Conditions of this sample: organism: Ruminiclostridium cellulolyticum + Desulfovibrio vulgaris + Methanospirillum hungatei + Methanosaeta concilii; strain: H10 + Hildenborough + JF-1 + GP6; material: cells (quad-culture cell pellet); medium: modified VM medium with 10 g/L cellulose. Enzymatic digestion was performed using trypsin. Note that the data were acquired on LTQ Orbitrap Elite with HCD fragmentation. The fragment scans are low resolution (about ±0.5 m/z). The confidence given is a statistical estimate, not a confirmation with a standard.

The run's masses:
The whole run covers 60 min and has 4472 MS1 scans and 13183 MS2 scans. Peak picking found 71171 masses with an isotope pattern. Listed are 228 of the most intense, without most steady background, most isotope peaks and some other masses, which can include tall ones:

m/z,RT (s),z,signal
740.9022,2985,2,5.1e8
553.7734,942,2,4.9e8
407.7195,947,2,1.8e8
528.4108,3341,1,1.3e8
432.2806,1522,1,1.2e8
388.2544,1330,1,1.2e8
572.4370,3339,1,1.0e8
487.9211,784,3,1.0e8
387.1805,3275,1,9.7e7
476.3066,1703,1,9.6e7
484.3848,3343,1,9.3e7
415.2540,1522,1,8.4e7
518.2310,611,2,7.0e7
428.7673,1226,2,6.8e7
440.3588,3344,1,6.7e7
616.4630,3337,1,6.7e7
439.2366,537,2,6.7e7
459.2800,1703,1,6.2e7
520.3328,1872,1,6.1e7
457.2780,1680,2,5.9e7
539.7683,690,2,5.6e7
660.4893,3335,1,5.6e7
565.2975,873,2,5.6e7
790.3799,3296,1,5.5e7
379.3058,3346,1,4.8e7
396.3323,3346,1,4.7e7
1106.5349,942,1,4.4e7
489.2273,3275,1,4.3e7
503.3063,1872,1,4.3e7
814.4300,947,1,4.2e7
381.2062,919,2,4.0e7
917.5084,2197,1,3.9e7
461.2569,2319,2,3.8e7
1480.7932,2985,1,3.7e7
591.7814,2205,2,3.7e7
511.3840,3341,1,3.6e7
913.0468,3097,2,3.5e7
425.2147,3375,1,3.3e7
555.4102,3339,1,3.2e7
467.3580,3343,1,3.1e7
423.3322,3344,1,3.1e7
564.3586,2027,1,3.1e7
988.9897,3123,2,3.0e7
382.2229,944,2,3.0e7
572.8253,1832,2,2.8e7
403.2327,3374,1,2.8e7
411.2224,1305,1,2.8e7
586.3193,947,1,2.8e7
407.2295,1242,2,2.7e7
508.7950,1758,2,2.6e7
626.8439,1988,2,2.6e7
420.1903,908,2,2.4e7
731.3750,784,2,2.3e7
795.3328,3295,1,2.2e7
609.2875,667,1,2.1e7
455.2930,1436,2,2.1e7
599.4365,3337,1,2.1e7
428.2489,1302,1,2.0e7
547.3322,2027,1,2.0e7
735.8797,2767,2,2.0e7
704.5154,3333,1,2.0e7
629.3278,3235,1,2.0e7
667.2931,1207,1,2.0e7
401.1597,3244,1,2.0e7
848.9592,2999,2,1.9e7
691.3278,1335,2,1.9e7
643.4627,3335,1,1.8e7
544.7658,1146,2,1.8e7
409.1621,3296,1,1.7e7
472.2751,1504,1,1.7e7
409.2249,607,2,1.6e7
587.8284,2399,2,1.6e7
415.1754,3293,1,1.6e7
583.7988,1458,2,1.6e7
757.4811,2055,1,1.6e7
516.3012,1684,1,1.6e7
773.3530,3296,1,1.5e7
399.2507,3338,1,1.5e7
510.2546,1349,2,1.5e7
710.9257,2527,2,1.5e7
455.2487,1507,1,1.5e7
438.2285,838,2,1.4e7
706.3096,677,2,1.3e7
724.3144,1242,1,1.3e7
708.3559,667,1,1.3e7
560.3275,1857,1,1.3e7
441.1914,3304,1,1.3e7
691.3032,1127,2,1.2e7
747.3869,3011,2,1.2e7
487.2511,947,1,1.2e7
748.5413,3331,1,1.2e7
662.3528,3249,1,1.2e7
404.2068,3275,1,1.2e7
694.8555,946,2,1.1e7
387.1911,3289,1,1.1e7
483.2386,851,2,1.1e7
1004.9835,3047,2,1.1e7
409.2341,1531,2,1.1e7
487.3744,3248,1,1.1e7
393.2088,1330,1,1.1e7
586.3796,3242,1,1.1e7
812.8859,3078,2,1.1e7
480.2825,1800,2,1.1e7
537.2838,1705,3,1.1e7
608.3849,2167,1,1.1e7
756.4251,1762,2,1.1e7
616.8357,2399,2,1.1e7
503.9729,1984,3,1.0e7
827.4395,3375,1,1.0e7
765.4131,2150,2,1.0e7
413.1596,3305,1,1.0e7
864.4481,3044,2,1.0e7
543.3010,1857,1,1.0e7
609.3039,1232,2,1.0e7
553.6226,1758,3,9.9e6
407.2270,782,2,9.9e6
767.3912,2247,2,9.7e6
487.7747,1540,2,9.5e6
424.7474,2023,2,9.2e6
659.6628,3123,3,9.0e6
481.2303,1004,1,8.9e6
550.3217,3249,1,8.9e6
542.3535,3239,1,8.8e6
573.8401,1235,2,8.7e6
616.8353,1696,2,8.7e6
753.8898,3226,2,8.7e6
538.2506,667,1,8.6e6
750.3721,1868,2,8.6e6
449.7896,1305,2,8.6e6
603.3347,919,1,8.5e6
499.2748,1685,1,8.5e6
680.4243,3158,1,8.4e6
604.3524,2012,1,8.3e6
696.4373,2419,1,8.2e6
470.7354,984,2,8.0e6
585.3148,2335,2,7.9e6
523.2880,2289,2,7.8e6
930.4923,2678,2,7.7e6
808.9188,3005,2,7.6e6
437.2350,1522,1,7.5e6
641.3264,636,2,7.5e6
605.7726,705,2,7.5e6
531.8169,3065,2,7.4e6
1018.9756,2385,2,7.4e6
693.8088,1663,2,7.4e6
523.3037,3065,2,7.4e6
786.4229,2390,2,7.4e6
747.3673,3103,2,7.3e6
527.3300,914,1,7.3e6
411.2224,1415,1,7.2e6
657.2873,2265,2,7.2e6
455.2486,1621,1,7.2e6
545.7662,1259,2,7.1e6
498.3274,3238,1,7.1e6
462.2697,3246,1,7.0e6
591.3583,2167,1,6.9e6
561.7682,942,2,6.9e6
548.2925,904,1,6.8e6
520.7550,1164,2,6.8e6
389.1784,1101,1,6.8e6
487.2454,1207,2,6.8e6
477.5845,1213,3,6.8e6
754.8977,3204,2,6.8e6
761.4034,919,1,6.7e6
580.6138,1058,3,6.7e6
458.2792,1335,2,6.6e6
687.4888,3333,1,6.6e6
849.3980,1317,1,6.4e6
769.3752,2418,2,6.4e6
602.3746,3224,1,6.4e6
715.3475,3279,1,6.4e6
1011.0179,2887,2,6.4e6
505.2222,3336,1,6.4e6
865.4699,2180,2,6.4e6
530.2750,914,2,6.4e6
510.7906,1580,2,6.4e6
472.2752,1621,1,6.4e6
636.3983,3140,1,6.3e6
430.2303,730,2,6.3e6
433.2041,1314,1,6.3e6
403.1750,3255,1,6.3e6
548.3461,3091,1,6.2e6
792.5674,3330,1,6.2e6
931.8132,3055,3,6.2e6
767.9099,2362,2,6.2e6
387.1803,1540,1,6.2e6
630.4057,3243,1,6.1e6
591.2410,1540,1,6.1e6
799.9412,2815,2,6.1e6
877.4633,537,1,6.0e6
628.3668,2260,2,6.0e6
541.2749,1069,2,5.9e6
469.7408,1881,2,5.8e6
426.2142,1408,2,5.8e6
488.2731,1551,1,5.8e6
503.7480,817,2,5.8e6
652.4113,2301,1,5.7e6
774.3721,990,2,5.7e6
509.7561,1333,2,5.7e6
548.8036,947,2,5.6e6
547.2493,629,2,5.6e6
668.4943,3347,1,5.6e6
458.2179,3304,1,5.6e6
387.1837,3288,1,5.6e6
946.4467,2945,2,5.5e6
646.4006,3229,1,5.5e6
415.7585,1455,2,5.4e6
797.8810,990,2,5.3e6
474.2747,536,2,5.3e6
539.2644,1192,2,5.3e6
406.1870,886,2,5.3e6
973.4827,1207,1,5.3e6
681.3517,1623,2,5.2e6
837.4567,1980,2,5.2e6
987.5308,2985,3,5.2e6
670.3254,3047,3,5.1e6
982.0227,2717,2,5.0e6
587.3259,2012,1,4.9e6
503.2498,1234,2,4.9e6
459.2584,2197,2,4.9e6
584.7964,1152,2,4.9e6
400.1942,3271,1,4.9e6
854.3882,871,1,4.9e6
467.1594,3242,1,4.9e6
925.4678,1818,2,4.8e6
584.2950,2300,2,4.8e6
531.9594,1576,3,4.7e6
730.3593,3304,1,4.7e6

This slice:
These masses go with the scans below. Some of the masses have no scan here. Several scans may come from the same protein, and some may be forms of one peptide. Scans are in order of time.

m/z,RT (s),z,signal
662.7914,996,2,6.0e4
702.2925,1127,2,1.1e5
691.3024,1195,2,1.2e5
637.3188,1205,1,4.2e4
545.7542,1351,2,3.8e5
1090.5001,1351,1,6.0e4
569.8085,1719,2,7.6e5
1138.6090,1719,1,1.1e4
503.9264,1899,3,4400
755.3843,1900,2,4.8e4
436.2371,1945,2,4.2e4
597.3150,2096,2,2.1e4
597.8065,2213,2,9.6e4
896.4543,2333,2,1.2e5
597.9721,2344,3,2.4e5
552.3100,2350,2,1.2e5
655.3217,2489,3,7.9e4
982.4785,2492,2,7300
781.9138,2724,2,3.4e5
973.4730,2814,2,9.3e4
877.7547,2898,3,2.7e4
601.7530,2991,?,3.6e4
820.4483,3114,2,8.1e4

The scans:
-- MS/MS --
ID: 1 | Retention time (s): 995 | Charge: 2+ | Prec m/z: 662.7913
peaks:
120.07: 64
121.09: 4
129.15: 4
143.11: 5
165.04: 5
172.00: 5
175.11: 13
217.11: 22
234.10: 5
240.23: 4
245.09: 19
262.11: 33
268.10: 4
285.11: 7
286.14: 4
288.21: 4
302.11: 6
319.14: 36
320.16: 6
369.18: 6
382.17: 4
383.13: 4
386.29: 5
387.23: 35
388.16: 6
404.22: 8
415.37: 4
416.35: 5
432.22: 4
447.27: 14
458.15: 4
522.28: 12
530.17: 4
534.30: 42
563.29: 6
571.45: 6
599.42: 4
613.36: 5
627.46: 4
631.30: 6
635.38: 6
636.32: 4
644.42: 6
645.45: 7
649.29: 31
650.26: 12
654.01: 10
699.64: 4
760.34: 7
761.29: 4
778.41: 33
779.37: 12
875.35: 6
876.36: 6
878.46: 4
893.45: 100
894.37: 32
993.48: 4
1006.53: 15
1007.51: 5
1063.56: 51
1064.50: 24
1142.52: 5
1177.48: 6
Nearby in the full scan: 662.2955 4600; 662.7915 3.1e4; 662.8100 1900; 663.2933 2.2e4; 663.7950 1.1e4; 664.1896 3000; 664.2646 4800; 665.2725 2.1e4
Peak annotations: 175.11: y1, 234.10: a2, 245.09: b2-NH3, 262.11: b2 or y2, 302.11: b3-NH3, 319.14: b3, 404.22: a4, 415.37: b4-NH3, 432.22: b4, 447.27: y4, 530.17: b5-NH3, 534.30: y5, 631.30: y6-H2O, 649.29: y6, 650.26: y6 isotope, 654.01: parent-H2O 2+, 760.34: y7-H2O, 778.41: y7, 779.37: y7 isotope, 875.35: y8-H2O, 878.46: b8, 893.45: y8, 894.37: y8 isotope, 1006.53: y9, 1007.51: y9 isotope, 1063.56: y10, 1064.50: y10 isotope, 1177.48: y11
Call: FNGLDEDSGQSR
ID confidence: near certain, 99%
Alternatives: none in contention
From: Extracellular solute-binding protein family 1 (Ccel_1133, B8HZZ0)

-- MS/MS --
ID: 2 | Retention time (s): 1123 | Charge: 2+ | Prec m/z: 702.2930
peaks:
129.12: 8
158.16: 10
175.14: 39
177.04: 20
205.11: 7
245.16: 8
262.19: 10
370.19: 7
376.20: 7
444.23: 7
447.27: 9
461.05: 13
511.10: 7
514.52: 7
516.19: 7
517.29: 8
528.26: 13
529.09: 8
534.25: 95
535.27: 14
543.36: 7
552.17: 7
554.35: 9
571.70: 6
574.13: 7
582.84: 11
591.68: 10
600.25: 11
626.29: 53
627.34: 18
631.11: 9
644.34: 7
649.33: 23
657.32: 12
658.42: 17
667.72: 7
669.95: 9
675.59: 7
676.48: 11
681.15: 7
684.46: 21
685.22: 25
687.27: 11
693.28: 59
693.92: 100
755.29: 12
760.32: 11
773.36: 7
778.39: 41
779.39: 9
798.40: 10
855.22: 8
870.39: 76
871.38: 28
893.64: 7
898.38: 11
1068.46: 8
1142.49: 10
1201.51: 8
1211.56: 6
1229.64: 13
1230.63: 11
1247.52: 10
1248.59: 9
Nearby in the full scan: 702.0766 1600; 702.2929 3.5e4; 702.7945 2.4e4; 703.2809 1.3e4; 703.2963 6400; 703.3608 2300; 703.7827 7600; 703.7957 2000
Peak annotations: nothing assigned
Call: no confident match

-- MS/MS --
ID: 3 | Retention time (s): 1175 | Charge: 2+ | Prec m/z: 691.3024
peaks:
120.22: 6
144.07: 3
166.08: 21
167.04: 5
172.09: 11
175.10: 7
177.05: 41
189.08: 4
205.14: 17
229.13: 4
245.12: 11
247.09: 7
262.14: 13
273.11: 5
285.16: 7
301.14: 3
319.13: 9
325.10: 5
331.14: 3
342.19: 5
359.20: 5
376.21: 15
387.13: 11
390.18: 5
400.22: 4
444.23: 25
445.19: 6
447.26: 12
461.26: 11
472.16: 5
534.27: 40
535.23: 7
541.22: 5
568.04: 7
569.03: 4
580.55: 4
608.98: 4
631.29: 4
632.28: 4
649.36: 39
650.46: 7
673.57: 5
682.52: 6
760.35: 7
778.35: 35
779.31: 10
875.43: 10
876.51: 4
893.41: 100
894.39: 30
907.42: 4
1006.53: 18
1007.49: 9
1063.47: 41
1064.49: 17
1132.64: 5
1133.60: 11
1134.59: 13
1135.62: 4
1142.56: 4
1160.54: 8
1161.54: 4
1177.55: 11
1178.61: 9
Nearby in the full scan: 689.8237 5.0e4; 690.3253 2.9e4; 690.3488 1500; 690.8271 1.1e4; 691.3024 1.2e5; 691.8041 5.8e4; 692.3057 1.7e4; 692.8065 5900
Relative to scan 1, the neutral mass is about 57.02 Da heavier. The peaks in common include that scan's y4, y5, y6, y7, y8, y9, y10 and y11. Moved by the same mass: scan 1's b3 to 376.21 (b4 here).
Peak annotations: 120.22: immonium F, 175.10: y1, 177.05: a2, 205.14: b2, 245.12: y2-NH3, 262.14: y2, 301.14: b3-H2O, 319.13: b3, 325.10: y6 2+, 359.20: b4-NH3, 376.21: b4, 390.18: y3, 447.26: y4, 461.26: a5, 472.16: b5-NH3, 534.27: y5, 535.23: y5 isotope, 631.29: y6-H2O, 632.28: y6-NH3, 649.36: y6, 650.46: y6 isotope, 682.52: parent-H2O 2+, 760.35: y7-H2O, 778.35: y7, 779.31: y7 isotope, 875.43: y8-H2O, 876.51: y8-H2O isotope, 893.41: y8, 894.39: y8 isotope, 907.42: a9, 1006.53: y9, 1007.49: y9 isotope, 1063.47: y10, 1064.49: y10 isotope, 1160.54: y11-NH3, 1161.54: y11-NH3 isotope, 1177.55: y11, 1178.61: y11 isotope
Call: GFNGLDEDSGQSR
ID confidence: near certain, 99%
Alternatives: none in contention
From: Extracellular solute-binding protein family 1 (Ccel_1133, B8HZZ0)

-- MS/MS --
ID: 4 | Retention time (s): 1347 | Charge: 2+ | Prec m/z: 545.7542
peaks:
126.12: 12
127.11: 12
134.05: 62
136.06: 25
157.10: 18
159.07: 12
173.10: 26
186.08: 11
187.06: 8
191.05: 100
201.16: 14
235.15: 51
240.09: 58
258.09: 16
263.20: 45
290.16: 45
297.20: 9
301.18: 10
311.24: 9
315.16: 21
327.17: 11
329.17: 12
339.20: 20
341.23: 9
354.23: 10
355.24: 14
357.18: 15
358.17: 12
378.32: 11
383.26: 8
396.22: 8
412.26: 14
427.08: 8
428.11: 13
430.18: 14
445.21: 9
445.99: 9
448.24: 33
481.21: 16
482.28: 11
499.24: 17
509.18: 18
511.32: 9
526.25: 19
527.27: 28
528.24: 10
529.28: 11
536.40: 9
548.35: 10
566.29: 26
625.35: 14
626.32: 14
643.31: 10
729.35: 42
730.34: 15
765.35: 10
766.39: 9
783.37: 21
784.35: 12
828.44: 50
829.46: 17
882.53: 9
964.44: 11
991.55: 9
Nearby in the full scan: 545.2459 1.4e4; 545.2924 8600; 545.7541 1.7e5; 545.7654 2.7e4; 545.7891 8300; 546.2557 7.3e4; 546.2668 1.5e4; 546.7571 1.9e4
Peak annotations: 134.05: y1, 173.10: b2, 191.05: y2, 290.16: y3, 358.17: b4, 427.08: b5-H2O, 428.11: b5-NH3, 430.18: y5-H2O, 445.21: b5, 448.24: y5, 526.25: b6-H2O, 527.27: b6-NH3, 528.24: b6-NH3 isotope, 529.28: y6-H2O, 625.35: b7-H2O, 626.32: b7-NH3, 643.31: b7, 783.37: b9-H2O, 882.53: b10-H2O
Call: GDANSVVGTVGD
ID confidence: near certain, 99%
Alternatives: none in contention
From: Extracellular solute-binding protein family 1 (Ccel_1133, B8HZZ0)

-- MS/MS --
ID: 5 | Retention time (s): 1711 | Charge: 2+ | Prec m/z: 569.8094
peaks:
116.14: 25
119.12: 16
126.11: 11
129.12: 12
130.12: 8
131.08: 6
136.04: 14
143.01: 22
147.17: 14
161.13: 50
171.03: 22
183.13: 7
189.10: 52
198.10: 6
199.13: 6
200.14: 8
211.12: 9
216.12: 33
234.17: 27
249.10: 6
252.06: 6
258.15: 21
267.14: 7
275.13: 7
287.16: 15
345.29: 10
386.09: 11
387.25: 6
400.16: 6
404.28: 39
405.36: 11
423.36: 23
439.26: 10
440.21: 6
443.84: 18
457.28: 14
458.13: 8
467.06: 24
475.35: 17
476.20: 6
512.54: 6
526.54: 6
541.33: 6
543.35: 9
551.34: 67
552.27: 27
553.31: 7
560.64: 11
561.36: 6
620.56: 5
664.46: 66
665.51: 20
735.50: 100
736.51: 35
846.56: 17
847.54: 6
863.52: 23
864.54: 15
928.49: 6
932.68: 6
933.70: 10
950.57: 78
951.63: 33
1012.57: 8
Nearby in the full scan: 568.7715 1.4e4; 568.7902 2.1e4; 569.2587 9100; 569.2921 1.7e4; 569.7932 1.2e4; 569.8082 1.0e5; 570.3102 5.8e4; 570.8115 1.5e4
Peak annotations: 129.12: y1-H2O, 147.17: y1, 161.13: a2, 171.03: b2-H2O, 189.10: b2, 216.12: y2-H2O, 234.17: y2, 258.15: b3-H2O, 404.28: y4, 405.36: y4 isotope, 457.28: b5-H2O, 475.35: b5, 476.20: b5 isotope, 526.54: y10 2+, 551.34: y5, 552.27: y5 isotope, 560.64: parent-H2O 2+, 664.46: y6, 665.51: y6 isotope, 735.50: y7, 736.51: y7 isotope, 846.56: y8-NH3, 847.54: y8-NH3 isotope, 863.52: y8, 864.54: y8 isotope, 932.68: y9-H2O, 950.57: y9, 951.63: y9 isotope
Call: STSQAIFGLSK
ID confidence: near certain, 99%
Alternatives: none in contention
From: Extracellular solute-binding protein family 1 (Ccel_1133, B8HZZ0)

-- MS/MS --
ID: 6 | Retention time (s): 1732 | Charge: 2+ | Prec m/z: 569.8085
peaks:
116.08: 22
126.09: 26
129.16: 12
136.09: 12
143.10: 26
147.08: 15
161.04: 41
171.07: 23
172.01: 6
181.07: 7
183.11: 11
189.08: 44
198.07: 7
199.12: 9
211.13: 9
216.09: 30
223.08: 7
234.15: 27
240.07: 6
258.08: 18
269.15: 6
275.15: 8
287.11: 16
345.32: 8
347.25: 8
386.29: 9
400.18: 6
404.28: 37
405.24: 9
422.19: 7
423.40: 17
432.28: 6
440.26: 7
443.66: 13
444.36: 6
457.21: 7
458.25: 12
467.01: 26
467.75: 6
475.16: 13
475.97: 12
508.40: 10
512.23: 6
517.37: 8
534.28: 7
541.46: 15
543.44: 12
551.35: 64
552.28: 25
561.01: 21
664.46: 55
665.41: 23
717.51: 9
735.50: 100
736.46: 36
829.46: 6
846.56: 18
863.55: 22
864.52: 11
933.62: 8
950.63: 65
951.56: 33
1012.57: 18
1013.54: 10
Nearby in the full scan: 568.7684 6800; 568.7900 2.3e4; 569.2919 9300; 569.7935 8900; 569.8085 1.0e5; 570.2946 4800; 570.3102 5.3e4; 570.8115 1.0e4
The same precursor as scan 5 and at about the same time. Recurring here: that scan's y1, y2, y4, y5, y6, y7, y8 and y9.
Peak annotations: 129.16: y1-H2O, 147.08: y1, 161.04: a2, 171.07: b2-H2O, 189.08: b2, 234.15: y2, 258.08: b3-H2O, 347.25: y3, 386.29: y4-H2O or b4-H2O, 404.28: y4, 405.24: y4 isotope, 432.28: y8 2+, 457.21: b5-H2O, 458.25: b5-NH3, 475.16: b5, 534.28: y5-NH3, 551.35: y5, 552.28: y5 isotope, 561.01: parent-H2O 2+, 664.46: y6, 665.41: y6 isotope, 735.50: y7, 736.46: y7 isotope, 846.56: y8-NH3, 863.55: y8, 864.52: y8 isotope, 950.63: y9, 951.56: y9 isotope
Call: STSQAIFGLSK
ID confidence: near certain, 99%
Alternatives: none in contention
From: Extracellular solute-binding protein family 1 (Ccel_1133, B8HZZ0)

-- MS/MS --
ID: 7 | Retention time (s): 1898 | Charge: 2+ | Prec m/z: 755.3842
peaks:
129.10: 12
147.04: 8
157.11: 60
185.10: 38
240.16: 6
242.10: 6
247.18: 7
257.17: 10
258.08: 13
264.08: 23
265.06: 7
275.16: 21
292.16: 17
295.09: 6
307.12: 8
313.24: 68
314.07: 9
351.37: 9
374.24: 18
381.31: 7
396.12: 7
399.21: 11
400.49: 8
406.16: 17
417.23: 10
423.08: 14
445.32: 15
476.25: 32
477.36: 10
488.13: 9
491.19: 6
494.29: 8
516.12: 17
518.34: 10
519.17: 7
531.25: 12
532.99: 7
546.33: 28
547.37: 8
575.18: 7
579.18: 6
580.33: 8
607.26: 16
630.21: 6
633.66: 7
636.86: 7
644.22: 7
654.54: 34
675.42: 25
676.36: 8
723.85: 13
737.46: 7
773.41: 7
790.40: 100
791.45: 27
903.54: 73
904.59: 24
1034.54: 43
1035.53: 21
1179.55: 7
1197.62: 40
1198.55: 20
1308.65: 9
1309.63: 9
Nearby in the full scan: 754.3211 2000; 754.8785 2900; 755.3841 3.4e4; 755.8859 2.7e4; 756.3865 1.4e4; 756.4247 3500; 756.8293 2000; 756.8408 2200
Peak annotations: 129.10: y1-H2O, 147.04: y1, 157.11: a2, 185.10: b2, 257.17: y2-H2O, 258.08: y2-NH3, 275.16: y2, 295.09: b3-H2O, 313.24: b3, 374.24: y3, 445.32: y4, 476.25: b4, 477.36: b4 isotope, 546.33: y5, 547.37: y5 isotope, 579.18: a5, 607.26: b5, 654.54: y11-H2O 2+, 675.42: y6, 676.36: y6 isotope, 773.41: y7-NH3, 790.40: y7, 791.45: y7 isotope, 903.54: y8, 904.59: y8 isotope, 1034.54: y9, 1035.53: y9 isotope, 1179.55: y10-H2O, 1197.62: y10, 1198.55: y10 isotope, 1308.65: y11-NH3, 1309.63: y11-NH3 isotope
Call: AIQYMIDETAVQK
ID confidence: near certain, 99%
Alternatives: none in contention
From: Extracellular solute-binding protein family 1 (Ccel_1133, B8HZZ0)

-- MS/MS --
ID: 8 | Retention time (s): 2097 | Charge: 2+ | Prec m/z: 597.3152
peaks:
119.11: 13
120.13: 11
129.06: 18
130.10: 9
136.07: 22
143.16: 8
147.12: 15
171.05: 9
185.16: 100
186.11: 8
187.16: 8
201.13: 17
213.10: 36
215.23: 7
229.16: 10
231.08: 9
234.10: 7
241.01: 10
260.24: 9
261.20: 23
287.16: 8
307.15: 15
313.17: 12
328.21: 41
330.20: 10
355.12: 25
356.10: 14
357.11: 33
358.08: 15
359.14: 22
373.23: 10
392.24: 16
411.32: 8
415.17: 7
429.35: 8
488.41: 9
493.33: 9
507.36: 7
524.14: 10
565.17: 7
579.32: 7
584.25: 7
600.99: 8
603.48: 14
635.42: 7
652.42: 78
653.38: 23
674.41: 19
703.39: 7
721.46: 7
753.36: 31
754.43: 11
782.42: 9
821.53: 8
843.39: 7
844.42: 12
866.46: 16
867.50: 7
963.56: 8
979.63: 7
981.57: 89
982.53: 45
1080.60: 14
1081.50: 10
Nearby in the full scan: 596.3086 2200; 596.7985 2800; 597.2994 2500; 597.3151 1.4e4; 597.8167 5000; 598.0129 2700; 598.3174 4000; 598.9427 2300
Peak annotations: 129.06: y1-H2O, 136.07: immonium Y, 147.12: y1, 185.16: a2, 213.10: b2, 261.20: y2, 328.21: b3, 392.24: y3, 635.42: y5-NH3, 652.42: y5, 653.38: y5 isotope, 753.36: y6, 754.43: y6 isotope, 866.46: y7, 867.50: y7 isotope, 963.56: y8-H2O, 981.57: y8, 982.53: y8 isotope, 1080.60: y9, 1081.50: y9 isotope
Call: IVDLTPYMNK
ID confidence: near certain, 99%
Alternatives: none in contention
From: Extracellular solute-binding protein family 1 (Ccel_1133, B8HZZ0)

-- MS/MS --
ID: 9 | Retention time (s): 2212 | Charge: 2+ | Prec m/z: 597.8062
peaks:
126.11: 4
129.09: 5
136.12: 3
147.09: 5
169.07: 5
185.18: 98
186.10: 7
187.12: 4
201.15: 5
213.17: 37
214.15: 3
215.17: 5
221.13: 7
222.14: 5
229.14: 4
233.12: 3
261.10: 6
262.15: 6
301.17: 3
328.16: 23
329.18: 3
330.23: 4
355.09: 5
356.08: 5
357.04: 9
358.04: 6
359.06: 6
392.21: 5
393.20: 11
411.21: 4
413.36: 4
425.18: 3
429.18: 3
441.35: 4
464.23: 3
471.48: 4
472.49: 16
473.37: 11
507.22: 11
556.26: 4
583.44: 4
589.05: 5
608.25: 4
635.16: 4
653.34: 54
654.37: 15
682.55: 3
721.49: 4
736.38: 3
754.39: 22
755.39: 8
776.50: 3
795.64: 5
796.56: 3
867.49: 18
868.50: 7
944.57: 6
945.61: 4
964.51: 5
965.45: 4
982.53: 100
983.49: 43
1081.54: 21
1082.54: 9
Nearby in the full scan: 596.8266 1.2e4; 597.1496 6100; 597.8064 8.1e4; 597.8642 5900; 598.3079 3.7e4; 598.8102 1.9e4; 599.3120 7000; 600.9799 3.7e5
Relative to scan 8, the neutral mass is about 0.98 Da heavier. Recurring here: scan 8's b2, b3 and y1.
Peak annotations: 129.09: y1-H2O, 136.12: immonium Y, 147.09: y1, 185.18: a2, 213.17: b2, 262.15: y2, 328.16: b3, 393.20: y3, 413.36: a4, 441.35: b4, 556.26: y4, 653.34: y5, 654.37: y5 isotope, 736.38: y6-H2O, 754.39: y6, 755.39: y6 isotope, 867.49: y7, 868.50: y7 isotope, 964.51: y8-H2O, 982.53: y8, 983.49: y8 isotope, 1081.54: y9, 1082.54: y9 isotope
Call: IVDLTPYMN(deam)K
ID confidence: very likely, 95%
Alternatives: none in contention
From: Extracellular solute-binding protein family 1 (Ccel_1133, B8HZZ0)

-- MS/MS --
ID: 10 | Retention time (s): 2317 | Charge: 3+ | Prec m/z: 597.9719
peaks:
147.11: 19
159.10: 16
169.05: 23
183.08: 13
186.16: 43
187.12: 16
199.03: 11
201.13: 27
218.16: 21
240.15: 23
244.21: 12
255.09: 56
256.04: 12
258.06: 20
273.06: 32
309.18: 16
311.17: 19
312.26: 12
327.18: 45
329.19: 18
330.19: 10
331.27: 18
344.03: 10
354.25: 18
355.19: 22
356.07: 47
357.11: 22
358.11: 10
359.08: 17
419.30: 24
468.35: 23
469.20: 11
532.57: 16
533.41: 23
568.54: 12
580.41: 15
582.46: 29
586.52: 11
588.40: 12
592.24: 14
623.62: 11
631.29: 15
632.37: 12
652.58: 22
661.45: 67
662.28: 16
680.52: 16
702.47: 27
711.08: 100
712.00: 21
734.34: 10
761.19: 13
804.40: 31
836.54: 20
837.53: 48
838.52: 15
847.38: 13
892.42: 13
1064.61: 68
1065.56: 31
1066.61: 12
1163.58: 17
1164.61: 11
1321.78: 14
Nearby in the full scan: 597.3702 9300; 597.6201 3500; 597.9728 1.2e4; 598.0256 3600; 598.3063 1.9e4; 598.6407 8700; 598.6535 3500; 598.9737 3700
Peak annotations: 147.11: y1, 186.16: b2, 201.13: y2-NH3, 218.16: y2, 255.09: b3-H2O, 273.06: b3, 331.27: y3, 354.25: b4-H2O, 355.19: b4-NH3, 468.35: y4, 582.46: y10 2+, 592.24: parent-H2O 3+, 631.29: y5, 661.45: y12 2+, 711.08: y13 2+, 804.40: y15 2+, 892.42: y7, 1064.61: y9, 1065.56: y9 isotope, 1163.58: y10, 1164.61: y10 isotope, 1321.78: y12
Call: ANSVVGTVGDNFYHIAK
ID confidence: near certain, 99%
Alternatives: none in contention
From: Extracellular solute-binding protein family 1 (Ccel_1133, B8HZZ0)

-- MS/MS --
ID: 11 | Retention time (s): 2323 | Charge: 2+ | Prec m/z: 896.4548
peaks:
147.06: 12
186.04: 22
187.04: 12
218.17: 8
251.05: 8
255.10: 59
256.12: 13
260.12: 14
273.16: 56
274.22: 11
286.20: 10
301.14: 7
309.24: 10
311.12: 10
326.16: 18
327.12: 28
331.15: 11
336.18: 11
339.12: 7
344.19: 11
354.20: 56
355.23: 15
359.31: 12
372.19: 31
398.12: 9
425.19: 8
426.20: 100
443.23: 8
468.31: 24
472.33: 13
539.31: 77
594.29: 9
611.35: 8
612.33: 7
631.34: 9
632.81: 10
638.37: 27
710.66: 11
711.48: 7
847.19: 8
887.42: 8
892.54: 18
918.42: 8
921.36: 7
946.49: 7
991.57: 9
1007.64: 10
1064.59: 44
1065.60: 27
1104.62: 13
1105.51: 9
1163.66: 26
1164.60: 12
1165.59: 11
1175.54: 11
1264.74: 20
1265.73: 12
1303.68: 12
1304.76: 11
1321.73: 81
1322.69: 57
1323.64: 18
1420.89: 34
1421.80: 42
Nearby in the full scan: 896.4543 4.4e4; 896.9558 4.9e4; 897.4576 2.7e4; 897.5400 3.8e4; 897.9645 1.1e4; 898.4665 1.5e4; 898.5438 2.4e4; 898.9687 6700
The same neutral mass as scan 10, in a different charge state and at about the same time. Shared peaks include that scan's y2, y3, y4, y5, y7, y9, y10 and y12.
Peak annotations: 147.06: y1, 186.04: b2, 218.17: y2, 255.10: b3-H2O, 273.16: b3, 331.15: y3, 344.19: a4, 354.20: b4-H2O, 372.19: b4, 443.23: a5, 468.31: y4, 611.35: b7-H2O, 631.34: y5, 632.81: y11 2+, 887.42: parent-H2O 2+, 892.54: y7, 1007.64: y8, 1064.59: y9, 1065.60: y9 isotope, 1163.66: y10, 1164.60: y10 isotope, 1264.74: y11, 1265.73: y11 isotope, 1303.68: y12-H2O, 1304.76: y12-H2O isotope, 1321.73: y12, 1322.69: y12 isotope, 1420.89: y13
Call: ANSVVGTVGDNFYHIAK
ID confidence: near certain, 99%
Alternatives: none in contention
From: Extracellular solute-binding protein family 1 (Ccel_1133, B8HZZ0)

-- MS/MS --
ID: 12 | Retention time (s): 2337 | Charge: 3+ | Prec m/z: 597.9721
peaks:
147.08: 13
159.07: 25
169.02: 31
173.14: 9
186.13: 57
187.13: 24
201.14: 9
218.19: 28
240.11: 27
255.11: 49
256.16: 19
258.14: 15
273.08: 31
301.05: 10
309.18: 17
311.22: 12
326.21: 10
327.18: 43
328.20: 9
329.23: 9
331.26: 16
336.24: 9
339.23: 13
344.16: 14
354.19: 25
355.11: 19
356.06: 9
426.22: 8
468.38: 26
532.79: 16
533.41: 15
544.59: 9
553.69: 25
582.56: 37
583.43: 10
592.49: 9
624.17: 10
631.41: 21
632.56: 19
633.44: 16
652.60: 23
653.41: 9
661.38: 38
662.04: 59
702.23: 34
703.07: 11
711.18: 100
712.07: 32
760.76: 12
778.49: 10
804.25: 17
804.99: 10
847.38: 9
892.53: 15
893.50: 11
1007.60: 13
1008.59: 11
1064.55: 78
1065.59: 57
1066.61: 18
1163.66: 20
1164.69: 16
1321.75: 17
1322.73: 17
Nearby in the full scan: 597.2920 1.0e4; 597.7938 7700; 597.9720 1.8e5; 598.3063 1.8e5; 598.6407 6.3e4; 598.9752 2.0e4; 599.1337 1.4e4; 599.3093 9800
The same neutral mass as scan 11, in a different charge state and at about the same time. Shared peaks include scan 11's y3, y4, y5, y7, y8, y9, y10 and y12.
Peak annotations: 147.08: y1, 186.13: b2, 201.14: y2-NH3, 218.19: y2, 255.11: b3-H2O, 273.08: b3, 331.26: y3, 354.19: b4-H2O, 468.38: y4, 532.79: y9 2+, 582.56: y10 2+, 631.41: y5, 661.38: y12 2+, 711.18: y13 2+, 760.76: y14 2+, 778.49: y6, 804.25: y15 2+, 892.53: y7, 1007.60: y8, 1008.59: y8 isotope, 1064.55: y9, 1065.59: y9 isotope, 1163.66: y10, 1164.69: y10 isotope, 1321.75: y12, 1322.73: y12 isotope
Call: ANSVVGTVGDNFYHIAK
ID confidence: near certain, 99%
Alternatives: none in contention
From: Extracellular solute-binding protein family 1 (Ccel_1133, B8HZZ0)

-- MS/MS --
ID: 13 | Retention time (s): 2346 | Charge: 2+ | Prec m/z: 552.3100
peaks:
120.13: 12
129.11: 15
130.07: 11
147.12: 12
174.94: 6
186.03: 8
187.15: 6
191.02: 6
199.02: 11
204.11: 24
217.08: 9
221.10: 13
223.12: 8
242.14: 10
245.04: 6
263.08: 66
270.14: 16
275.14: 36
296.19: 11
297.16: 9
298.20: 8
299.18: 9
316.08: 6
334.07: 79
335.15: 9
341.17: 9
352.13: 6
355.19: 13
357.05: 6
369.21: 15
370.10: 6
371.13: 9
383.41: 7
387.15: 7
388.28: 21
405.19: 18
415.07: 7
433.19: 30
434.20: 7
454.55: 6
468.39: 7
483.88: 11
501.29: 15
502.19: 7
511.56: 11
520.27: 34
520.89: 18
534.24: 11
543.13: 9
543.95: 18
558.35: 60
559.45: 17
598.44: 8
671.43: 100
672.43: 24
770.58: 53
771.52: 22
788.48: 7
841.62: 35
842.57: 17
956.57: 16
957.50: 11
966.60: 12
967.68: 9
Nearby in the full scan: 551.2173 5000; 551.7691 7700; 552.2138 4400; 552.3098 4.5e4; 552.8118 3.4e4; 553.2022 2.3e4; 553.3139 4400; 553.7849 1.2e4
Peak annotations: 120.13: a1, 129.11: y1-H2O, 147.12: y1, 186.03: y2-H2O, 204.11: y2, 245.04: b2-H2O, 263.08: b2, 275.14: y3, 316.08: b3-H2O, 334.07: b3, 388.28: y4, 405.19: a4, 415.07: b4-H2O, 433.19: b4, 434.20: b4 isotope, 501.29: y5, 502.19: y5 isotope, 558.35: y6, 559.45: y6 isotope, 671.43: y7, 672.43: y7 isotope, 770.58: y8, 771.52: y8 isotope, 841.62: y9, 842.57: y9 isotope, 956.57: y10
Call: M(ox)DAVLGLIAGK
ID confidence: near certain, 99%
Alternatives: none in contention
From: Uncharacterized protein (DVU_0851, Q72DS8, Nitratidesulfovibrio vulgaris)

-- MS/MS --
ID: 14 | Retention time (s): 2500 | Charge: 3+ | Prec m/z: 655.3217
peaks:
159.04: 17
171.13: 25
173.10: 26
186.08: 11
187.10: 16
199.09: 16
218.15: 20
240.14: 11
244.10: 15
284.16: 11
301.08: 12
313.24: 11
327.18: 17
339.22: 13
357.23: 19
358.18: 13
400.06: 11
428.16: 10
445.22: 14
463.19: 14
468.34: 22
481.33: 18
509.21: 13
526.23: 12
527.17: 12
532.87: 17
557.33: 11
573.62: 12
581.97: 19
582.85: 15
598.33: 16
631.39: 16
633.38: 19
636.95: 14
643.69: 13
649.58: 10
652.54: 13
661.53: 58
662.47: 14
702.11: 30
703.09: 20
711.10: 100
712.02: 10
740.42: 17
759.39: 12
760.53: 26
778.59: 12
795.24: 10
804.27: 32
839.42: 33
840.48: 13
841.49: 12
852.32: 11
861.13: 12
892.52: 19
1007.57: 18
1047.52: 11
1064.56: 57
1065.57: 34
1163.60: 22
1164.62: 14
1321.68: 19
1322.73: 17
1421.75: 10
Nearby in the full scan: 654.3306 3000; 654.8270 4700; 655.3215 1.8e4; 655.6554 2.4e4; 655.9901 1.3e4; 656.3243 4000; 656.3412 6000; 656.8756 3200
Against scan 11, this peptide measures about 172.05 Da heavier. Recurring here: that scan's y2, y4, y5, y7, y8, y9, y10 and y12. Moved by the same mass: scan 11's b3 to 445.22 (b5 here).
Peak annotations: 173.10: b2, 218.15: y2, 244.10: b3, 313.24: y3-H2O, 428.16: b5-NH3, 445.22: b5, 468.34: y4, 526.23: b6-H2O, 532.87: y9 2+, 598.33: y17 3+, 631.39: y5, 649.58: parent-H2O 3+, 652.54: y12-H2O 2+, 661.53: y12 2+, 711.10: y13 2+, 760.53: y14 2+ or y6-H2O, 778.59: y6, 804.27: y15 2+, 861.13: y16 2+, 892.52: y7, 1007.57: y8, 1047.52: y9-NH3, 1064.56: y9, 1065.57: y9 isotope, 1163.60: y10, 1164.62: y10 isotope, 1321.68: y12, 1322.73: y12 isotope
Call: GDANSVVGTVGDNFYHIAK
ID confidence: near certain, 99%
Alternatives: none in contention
From: Extracellular solute-binding protein family 1 (Ccel_1133, B8HZZ0)

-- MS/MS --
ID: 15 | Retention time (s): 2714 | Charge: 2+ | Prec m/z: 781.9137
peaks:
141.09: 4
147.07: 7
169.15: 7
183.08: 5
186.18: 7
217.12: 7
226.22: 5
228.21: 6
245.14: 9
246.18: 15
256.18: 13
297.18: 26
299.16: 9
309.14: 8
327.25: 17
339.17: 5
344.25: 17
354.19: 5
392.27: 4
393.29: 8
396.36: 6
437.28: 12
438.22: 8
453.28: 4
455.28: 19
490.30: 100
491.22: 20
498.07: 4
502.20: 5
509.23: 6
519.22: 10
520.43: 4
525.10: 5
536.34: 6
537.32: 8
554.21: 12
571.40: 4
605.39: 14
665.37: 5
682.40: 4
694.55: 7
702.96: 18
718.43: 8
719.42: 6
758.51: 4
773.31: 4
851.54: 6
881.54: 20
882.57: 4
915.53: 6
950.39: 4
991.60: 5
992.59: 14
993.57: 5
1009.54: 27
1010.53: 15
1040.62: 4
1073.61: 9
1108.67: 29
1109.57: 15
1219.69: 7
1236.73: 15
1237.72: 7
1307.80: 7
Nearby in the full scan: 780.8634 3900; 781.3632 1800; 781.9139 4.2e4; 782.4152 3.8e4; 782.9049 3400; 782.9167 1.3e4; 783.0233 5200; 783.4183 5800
Peak annotations: 141.09: b2-H2O, 147.07: y1, 246.18: y2, 256.18: b3, 299.16: a4, 309.14: b4-H2O, 327.25: b4, 393.29: y3, 437.28: b5-H2O, 455.28: b5, 490.30: y4, 491.22: y4 isotope, 536.34: b6-H2O, 537.32: b6-NH3, 554.21: b6, 605.39: y5, 665.37: b7-NH3, 682.40: b7, 702.96: y12 2+, 718.43: y6, 881.54: y7, 882.57: y7 isotope, 991.60: y8-H2O, 992.59: y8-NH3, 993.57: y8-NH3 isotope, 1009.54: y8, 1010.53: y8 isotope, 1073.61: b10, 1108.67: y9, 1109.57: y9 isotope, 1219.69: y10-NH3, 1236.73: y10, 1237.72: y10 isotope, 1307.80: y11
Call: TGPAQVQYLDPFVK
ID confidence: near certain, 99%
Alternatives: none in contention
From: cellulase (Ccel_1235, B8I0L6)

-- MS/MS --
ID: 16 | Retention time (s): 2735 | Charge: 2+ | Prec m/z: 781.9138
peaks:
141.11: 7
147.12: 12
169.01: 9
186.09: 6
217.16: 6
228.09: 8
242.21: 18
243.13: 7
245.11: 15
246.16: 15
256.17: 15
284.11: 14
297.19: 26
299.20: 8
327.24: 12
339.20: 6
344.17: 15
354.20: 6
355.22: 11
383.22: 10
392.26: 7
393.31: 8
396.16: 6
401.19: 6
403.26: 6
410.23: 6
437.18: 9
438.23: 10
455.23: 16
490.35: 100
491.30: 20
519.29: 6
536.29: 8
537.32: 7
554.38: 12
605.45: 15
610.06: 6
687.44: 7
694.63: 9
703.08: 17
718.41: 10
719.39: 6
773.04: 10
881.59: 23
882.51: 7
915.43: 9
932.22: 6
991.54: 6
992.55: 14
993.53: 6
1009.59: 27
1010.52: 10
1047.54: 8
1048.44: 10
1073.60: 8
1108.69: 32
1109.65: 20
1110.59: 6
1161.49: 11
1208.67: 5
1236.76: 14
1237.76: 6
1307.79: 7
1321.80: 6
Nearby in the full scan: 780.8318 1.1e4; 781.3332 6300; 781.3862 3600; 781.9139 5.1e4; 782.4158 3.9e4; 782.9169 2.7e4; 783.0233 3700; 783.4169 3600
Same precursor as scan 15 and at about the same time. The peaks in common include scan 15's y5, y6, y7, y8, y9, y10, y11 and y12 2+.
Peak annotations: 141.11: b2-H2O, 147.12: y1, 228.09: a3 or y2-H2O, 246.16: y2, 256.17: b3, 299.20: a4, 327.24: b4, 393.31: y3, 437.18: b5-H2O, 438.23: b5-NH3, 455.23: b5, 490.35: y4, 491.30: y4 isotope, 536.29: b6-H2O, 554.38: b6, 605.45: y5, 610.06: y10-H2O 2+, 703.08: y12 2+, 718.41: y6, 719.39: y6 isotope, 773.04: parent-H2O 2+, 881.59: y7, 882.51: y7 isotope, 991.54: y8-H2O, 992.55: y8-NH3, 993.53: y8-NH3 isotope, 1009.59: y8, 1010.52: y8 isotope, 1073.60: b10, 1108.69: y9, 1109.65: y9 isotope, 1236.76: y10, 1237.76: y10 isotope, 1307.79: y11
Call: TGPAQVQYLDPFVK
ID confidence: near certain, 99%
Alternatives: none in contention
From: cellulase (Ccel_1235, B8I0L6)

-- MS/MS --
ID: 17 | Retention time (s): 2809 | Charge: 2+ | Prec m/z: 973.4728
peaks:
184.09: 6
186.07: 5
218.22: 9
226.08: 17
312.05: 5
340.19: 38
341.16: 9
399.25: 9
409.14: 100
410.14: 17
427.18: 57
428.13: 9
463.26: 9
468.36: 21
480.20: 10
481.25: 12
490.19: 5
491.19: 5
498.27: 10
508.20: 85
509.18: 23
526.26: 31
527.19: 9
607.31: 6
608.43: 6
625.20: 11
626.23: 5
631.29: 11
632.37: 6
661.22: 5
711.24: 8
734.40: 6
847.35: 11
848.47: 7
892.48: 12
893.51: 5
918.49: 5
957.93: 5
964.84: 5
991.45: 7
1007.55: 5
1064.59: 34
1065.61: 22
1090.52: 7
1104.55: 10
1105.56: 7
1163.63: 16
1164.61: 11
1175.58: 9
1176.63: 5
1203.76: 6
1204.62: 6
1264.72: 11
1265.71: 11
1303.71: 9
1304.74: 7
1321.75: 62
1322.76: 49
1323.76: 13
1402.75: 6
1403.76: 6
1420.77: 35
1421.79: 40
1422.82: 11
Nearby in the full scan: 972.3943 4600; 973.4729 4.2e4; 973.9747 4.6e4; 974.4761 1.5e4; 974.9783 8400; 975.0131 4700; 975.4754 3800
Against scan 14, this peptide measures about 18.01 Da lighter. The peaks in common include that scan's y2, y4, y5, y7, y8, y9, y10 and y12. Shifted by that mass: scan 14's b3 to 226.08, b5 to 427.18.
Peak annotations: 218.22: y2, 226.08: b3, 312.05: a4, 340.19: b4, 399.25: a5, 409.14: b5-H2O, 427.18: b5, 428.13: b5 isotope, 468.36: y4, 498.27: a6, 508.20: b6-H2O, 526.26: b6, 527.19: b6 isotope, 607.31: b7-H2O, 625.20: b7, 626.23: b7 isotope, 631.29: y5, 632.37: y5 isotope, 892.48: y7, 893.51: y7 isotope, 1007.55: y8, 1064.59: y9, 1065.61: y9 isotope, 1163.63: y10, 1164.61: y10 isotope, 1264.72: y11, 1265.71: y11 isotope, 1303.71: y12-H2O, 1321.75: y12, 1322.76: y12 isotope, 1402.75: y13-H2O, 1420.77: y13
Call: GD(-h2o)ANSVVGTVGDNFYHIAK
ID confidence: very likely, 85%
Alternatives: none in contention
From: Extracellular solute-binding protein family 1 (Ccel_1133, B8HZZ0)

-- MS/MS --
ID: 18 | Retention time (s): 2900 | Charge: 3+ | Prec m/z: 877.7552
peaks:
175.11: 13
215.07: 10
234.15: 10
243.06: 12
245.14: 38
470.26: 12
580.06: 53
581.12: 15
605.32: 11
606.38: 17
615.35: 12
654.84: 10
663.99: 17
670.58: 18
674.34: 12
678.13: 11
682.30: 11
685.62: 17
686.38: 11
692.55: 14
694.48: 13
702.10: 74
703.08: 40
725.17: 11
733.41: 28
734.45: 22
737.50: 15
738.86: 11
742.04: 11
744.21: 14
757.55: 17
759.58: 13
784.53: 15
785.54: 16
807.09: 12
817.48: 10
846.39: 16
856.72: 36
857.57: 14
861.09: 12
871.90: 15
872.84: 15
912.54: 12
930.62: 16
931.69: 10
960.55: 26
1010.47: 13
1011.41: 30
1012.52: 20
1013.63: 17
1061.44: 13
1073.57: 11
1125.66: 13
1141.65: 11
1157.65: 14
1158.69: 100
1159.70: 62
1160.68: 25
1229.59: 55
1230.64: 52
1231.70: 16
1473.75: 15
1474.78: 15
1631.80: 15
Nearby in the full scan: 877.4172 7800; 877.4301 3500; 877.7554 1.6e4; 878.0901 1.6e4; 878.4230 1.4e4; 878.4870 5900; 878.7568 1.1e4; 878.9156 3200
Peak annotations: 175.11: y1, 580.06: y10 2+, 605.32: y5, 615.35: b10 2+, 654.84: b11-H2O 2+, 663.99: b11 2+, 702.10: y12 2+, 733.41: y6, 737.50: b12 2+, 757.55: y19 3+, 759.58: y13 2+, 784.53: b6, 846.39: y7, 871.90: parent-H2O 3+, 912.54: b7, 960.55: y8, 1061.44: y9, 1141.65: y10-NH3, 1158.69: y10, 1159.70: y10 isotope, 1473.75: b12, 1474.78: b12 isotope
Call: FTLWHVQTTDPM(ox)PTNIQSDIDR
ID confidence: near certain, 99%
Alternatives: none in contention
From: Extracellular solute-binding protein family 1 (Ccel_1133, B8HZZ0)

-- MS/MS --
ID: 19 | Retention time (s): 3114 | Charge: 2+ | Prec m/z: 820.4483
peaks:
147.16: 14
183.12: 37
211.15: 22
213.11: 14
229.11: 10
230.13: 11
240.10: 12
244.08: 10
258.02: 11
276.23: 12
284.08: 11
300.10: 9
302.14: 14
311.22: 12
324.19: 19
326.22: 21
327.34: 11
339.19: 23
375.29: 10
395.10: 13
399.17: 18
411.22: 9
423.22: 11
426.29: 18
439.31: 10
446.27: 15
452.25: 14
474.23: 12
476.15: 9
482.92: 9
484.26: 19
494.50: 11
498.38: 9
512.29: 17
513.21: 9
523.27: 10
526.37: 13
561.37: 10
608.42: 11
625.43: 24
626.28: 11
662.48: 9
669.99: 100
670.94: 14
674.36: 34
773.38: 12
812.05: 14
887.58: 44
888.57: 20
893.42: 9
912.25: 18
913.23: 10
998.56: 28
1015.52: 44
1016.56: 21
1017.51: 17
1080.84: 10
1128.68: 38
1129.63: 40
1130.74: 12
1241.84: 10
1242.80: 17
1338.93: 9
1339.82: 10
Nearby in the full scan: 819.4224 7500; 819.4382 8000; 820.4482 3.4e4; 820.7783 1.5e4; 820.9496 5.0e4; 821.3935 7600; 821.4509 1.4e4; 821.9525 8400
Peak annotations: 147.16: y1, 276.23: y2, 284.08: b3-H2O, 302.14: b3, 375.29: y3, 399.17: b4, 446.27: y4, 484.26: a5, 512.29: b5, 561.37: y5, 625.43: b6, 626.28: b6 isotope, 669.99: y12 2+, 674.36: y6, 773.38: y7, 887.58: y8, 888.57: y8 isotope, 998.56: y9-NH3, 1015.52: y9, 1016.56: y9 isotope, 1128.68: y10, 1241.84: y11, 1338.93: y12
Call: VSDPLLQNVLDAVEK
ID confidence: near certain, 99%
Alternatives: none in contention
From: Extracellular solute-binding protein family 1 (Ccel_1133, B8HZZ0)

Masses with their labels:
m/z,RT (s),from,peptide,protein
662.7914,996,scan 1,FNGLDEDSGQSR,Extracellular solute-binding protein family 1 (B8HZZ0)
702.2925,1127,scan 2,unlabelled,-
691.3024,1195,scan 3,GFNGLDEDSGQSR,Extracellular solute-binding protein family 1 (B8HZZ0)
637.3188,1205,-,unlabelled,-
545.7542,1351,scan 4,GDANSVVGTVGD,Extracellular solute-binding protein family 1 (B8HZZ0)
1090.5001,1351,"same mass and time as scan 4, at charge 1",GDANSVVGTVGD,Extracellular solute-binding protein family 1 (B8HZZ0)
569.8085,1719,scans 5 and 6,STSQAIFGLSK,Extracellular solute-binding protein family 1 (B8HZZ0)
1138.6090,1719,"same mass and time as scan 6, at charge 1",STSQAIFGLSK,Extracellular solute-binding protein family 1 (B8HZZ0)
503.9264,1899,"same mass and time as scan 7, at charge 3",AIQYMIDETAVQK,Extracellular solute-binding protein family 1 (B8HZZ0)
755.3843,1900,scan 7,AIQYMIDETAVQK,Extracellular solute-binding protein family 1 (B8HZZ0)
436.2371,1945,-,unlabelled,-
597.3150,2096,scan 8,IVDLTPYMNK,Extracellular solute-binding protein family 1 (B8HZZ0)
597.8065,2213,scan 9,IVDLTPYMN(deam)K,Extracellular solute-binding protein family 1 (B8HZZ0)
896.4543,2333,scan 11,ANSVVGTVGDNFYHIAK,Extracellular solute-binding protein family 1 (B8HZZ0)
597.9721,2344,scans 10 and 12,ANSVVGTVGDNFYHIAK,Extracellular solute-binding protein family 1 (B8HZZ0)
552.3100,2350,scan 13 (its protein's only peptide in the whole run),M(ox)DAVLGLIAGK,Uncharacterized protein (Q72DS8) (rests on one peptide)
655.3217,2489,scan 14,GDANSVVGTVGDNFYHIAK,Extracellular solute-binding protein family 1 (B8HZZ0)
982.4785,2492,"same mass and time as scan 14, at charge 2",GDANSVVGTVGDNFYHIAK,Extracellular solute-binding protein family 1 (B8HZZ0)
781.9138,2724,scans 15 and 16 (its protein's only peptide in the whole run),TGPAQVQYLDPFVK,cellulase (B8I0L6) (rests on one peptide)
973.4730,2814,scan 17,GD(-h2o)ANSVVGTVGDNFYHIAK,Extracellular solute-binding protein family 1 (B8HZZ0)
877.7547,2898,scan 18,FTLWHVQTTDPM(ox)PTNIQSDIDR,Extracellular solute-binding protein family 1 (B8HZZ0)
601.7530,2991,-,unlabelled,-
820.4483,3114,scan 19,VSDPLLQNVLDAVEK,Extracellular solute-binding protein family 1 (B8HZZ0)

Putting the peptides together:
- Scans 1, 3, 4, 5, 6, 7, 8, 9, 10, 11, 12, 14, 17, 18 and 19: 10 peptides of Extracellular solute-binding protein family 1 (Ccel_1133, B8HZZ0). These scans cover residues 58-79, 133-142, 273-285, 330-348, 359-371, 386-400 and 422-432 of its 451 residues.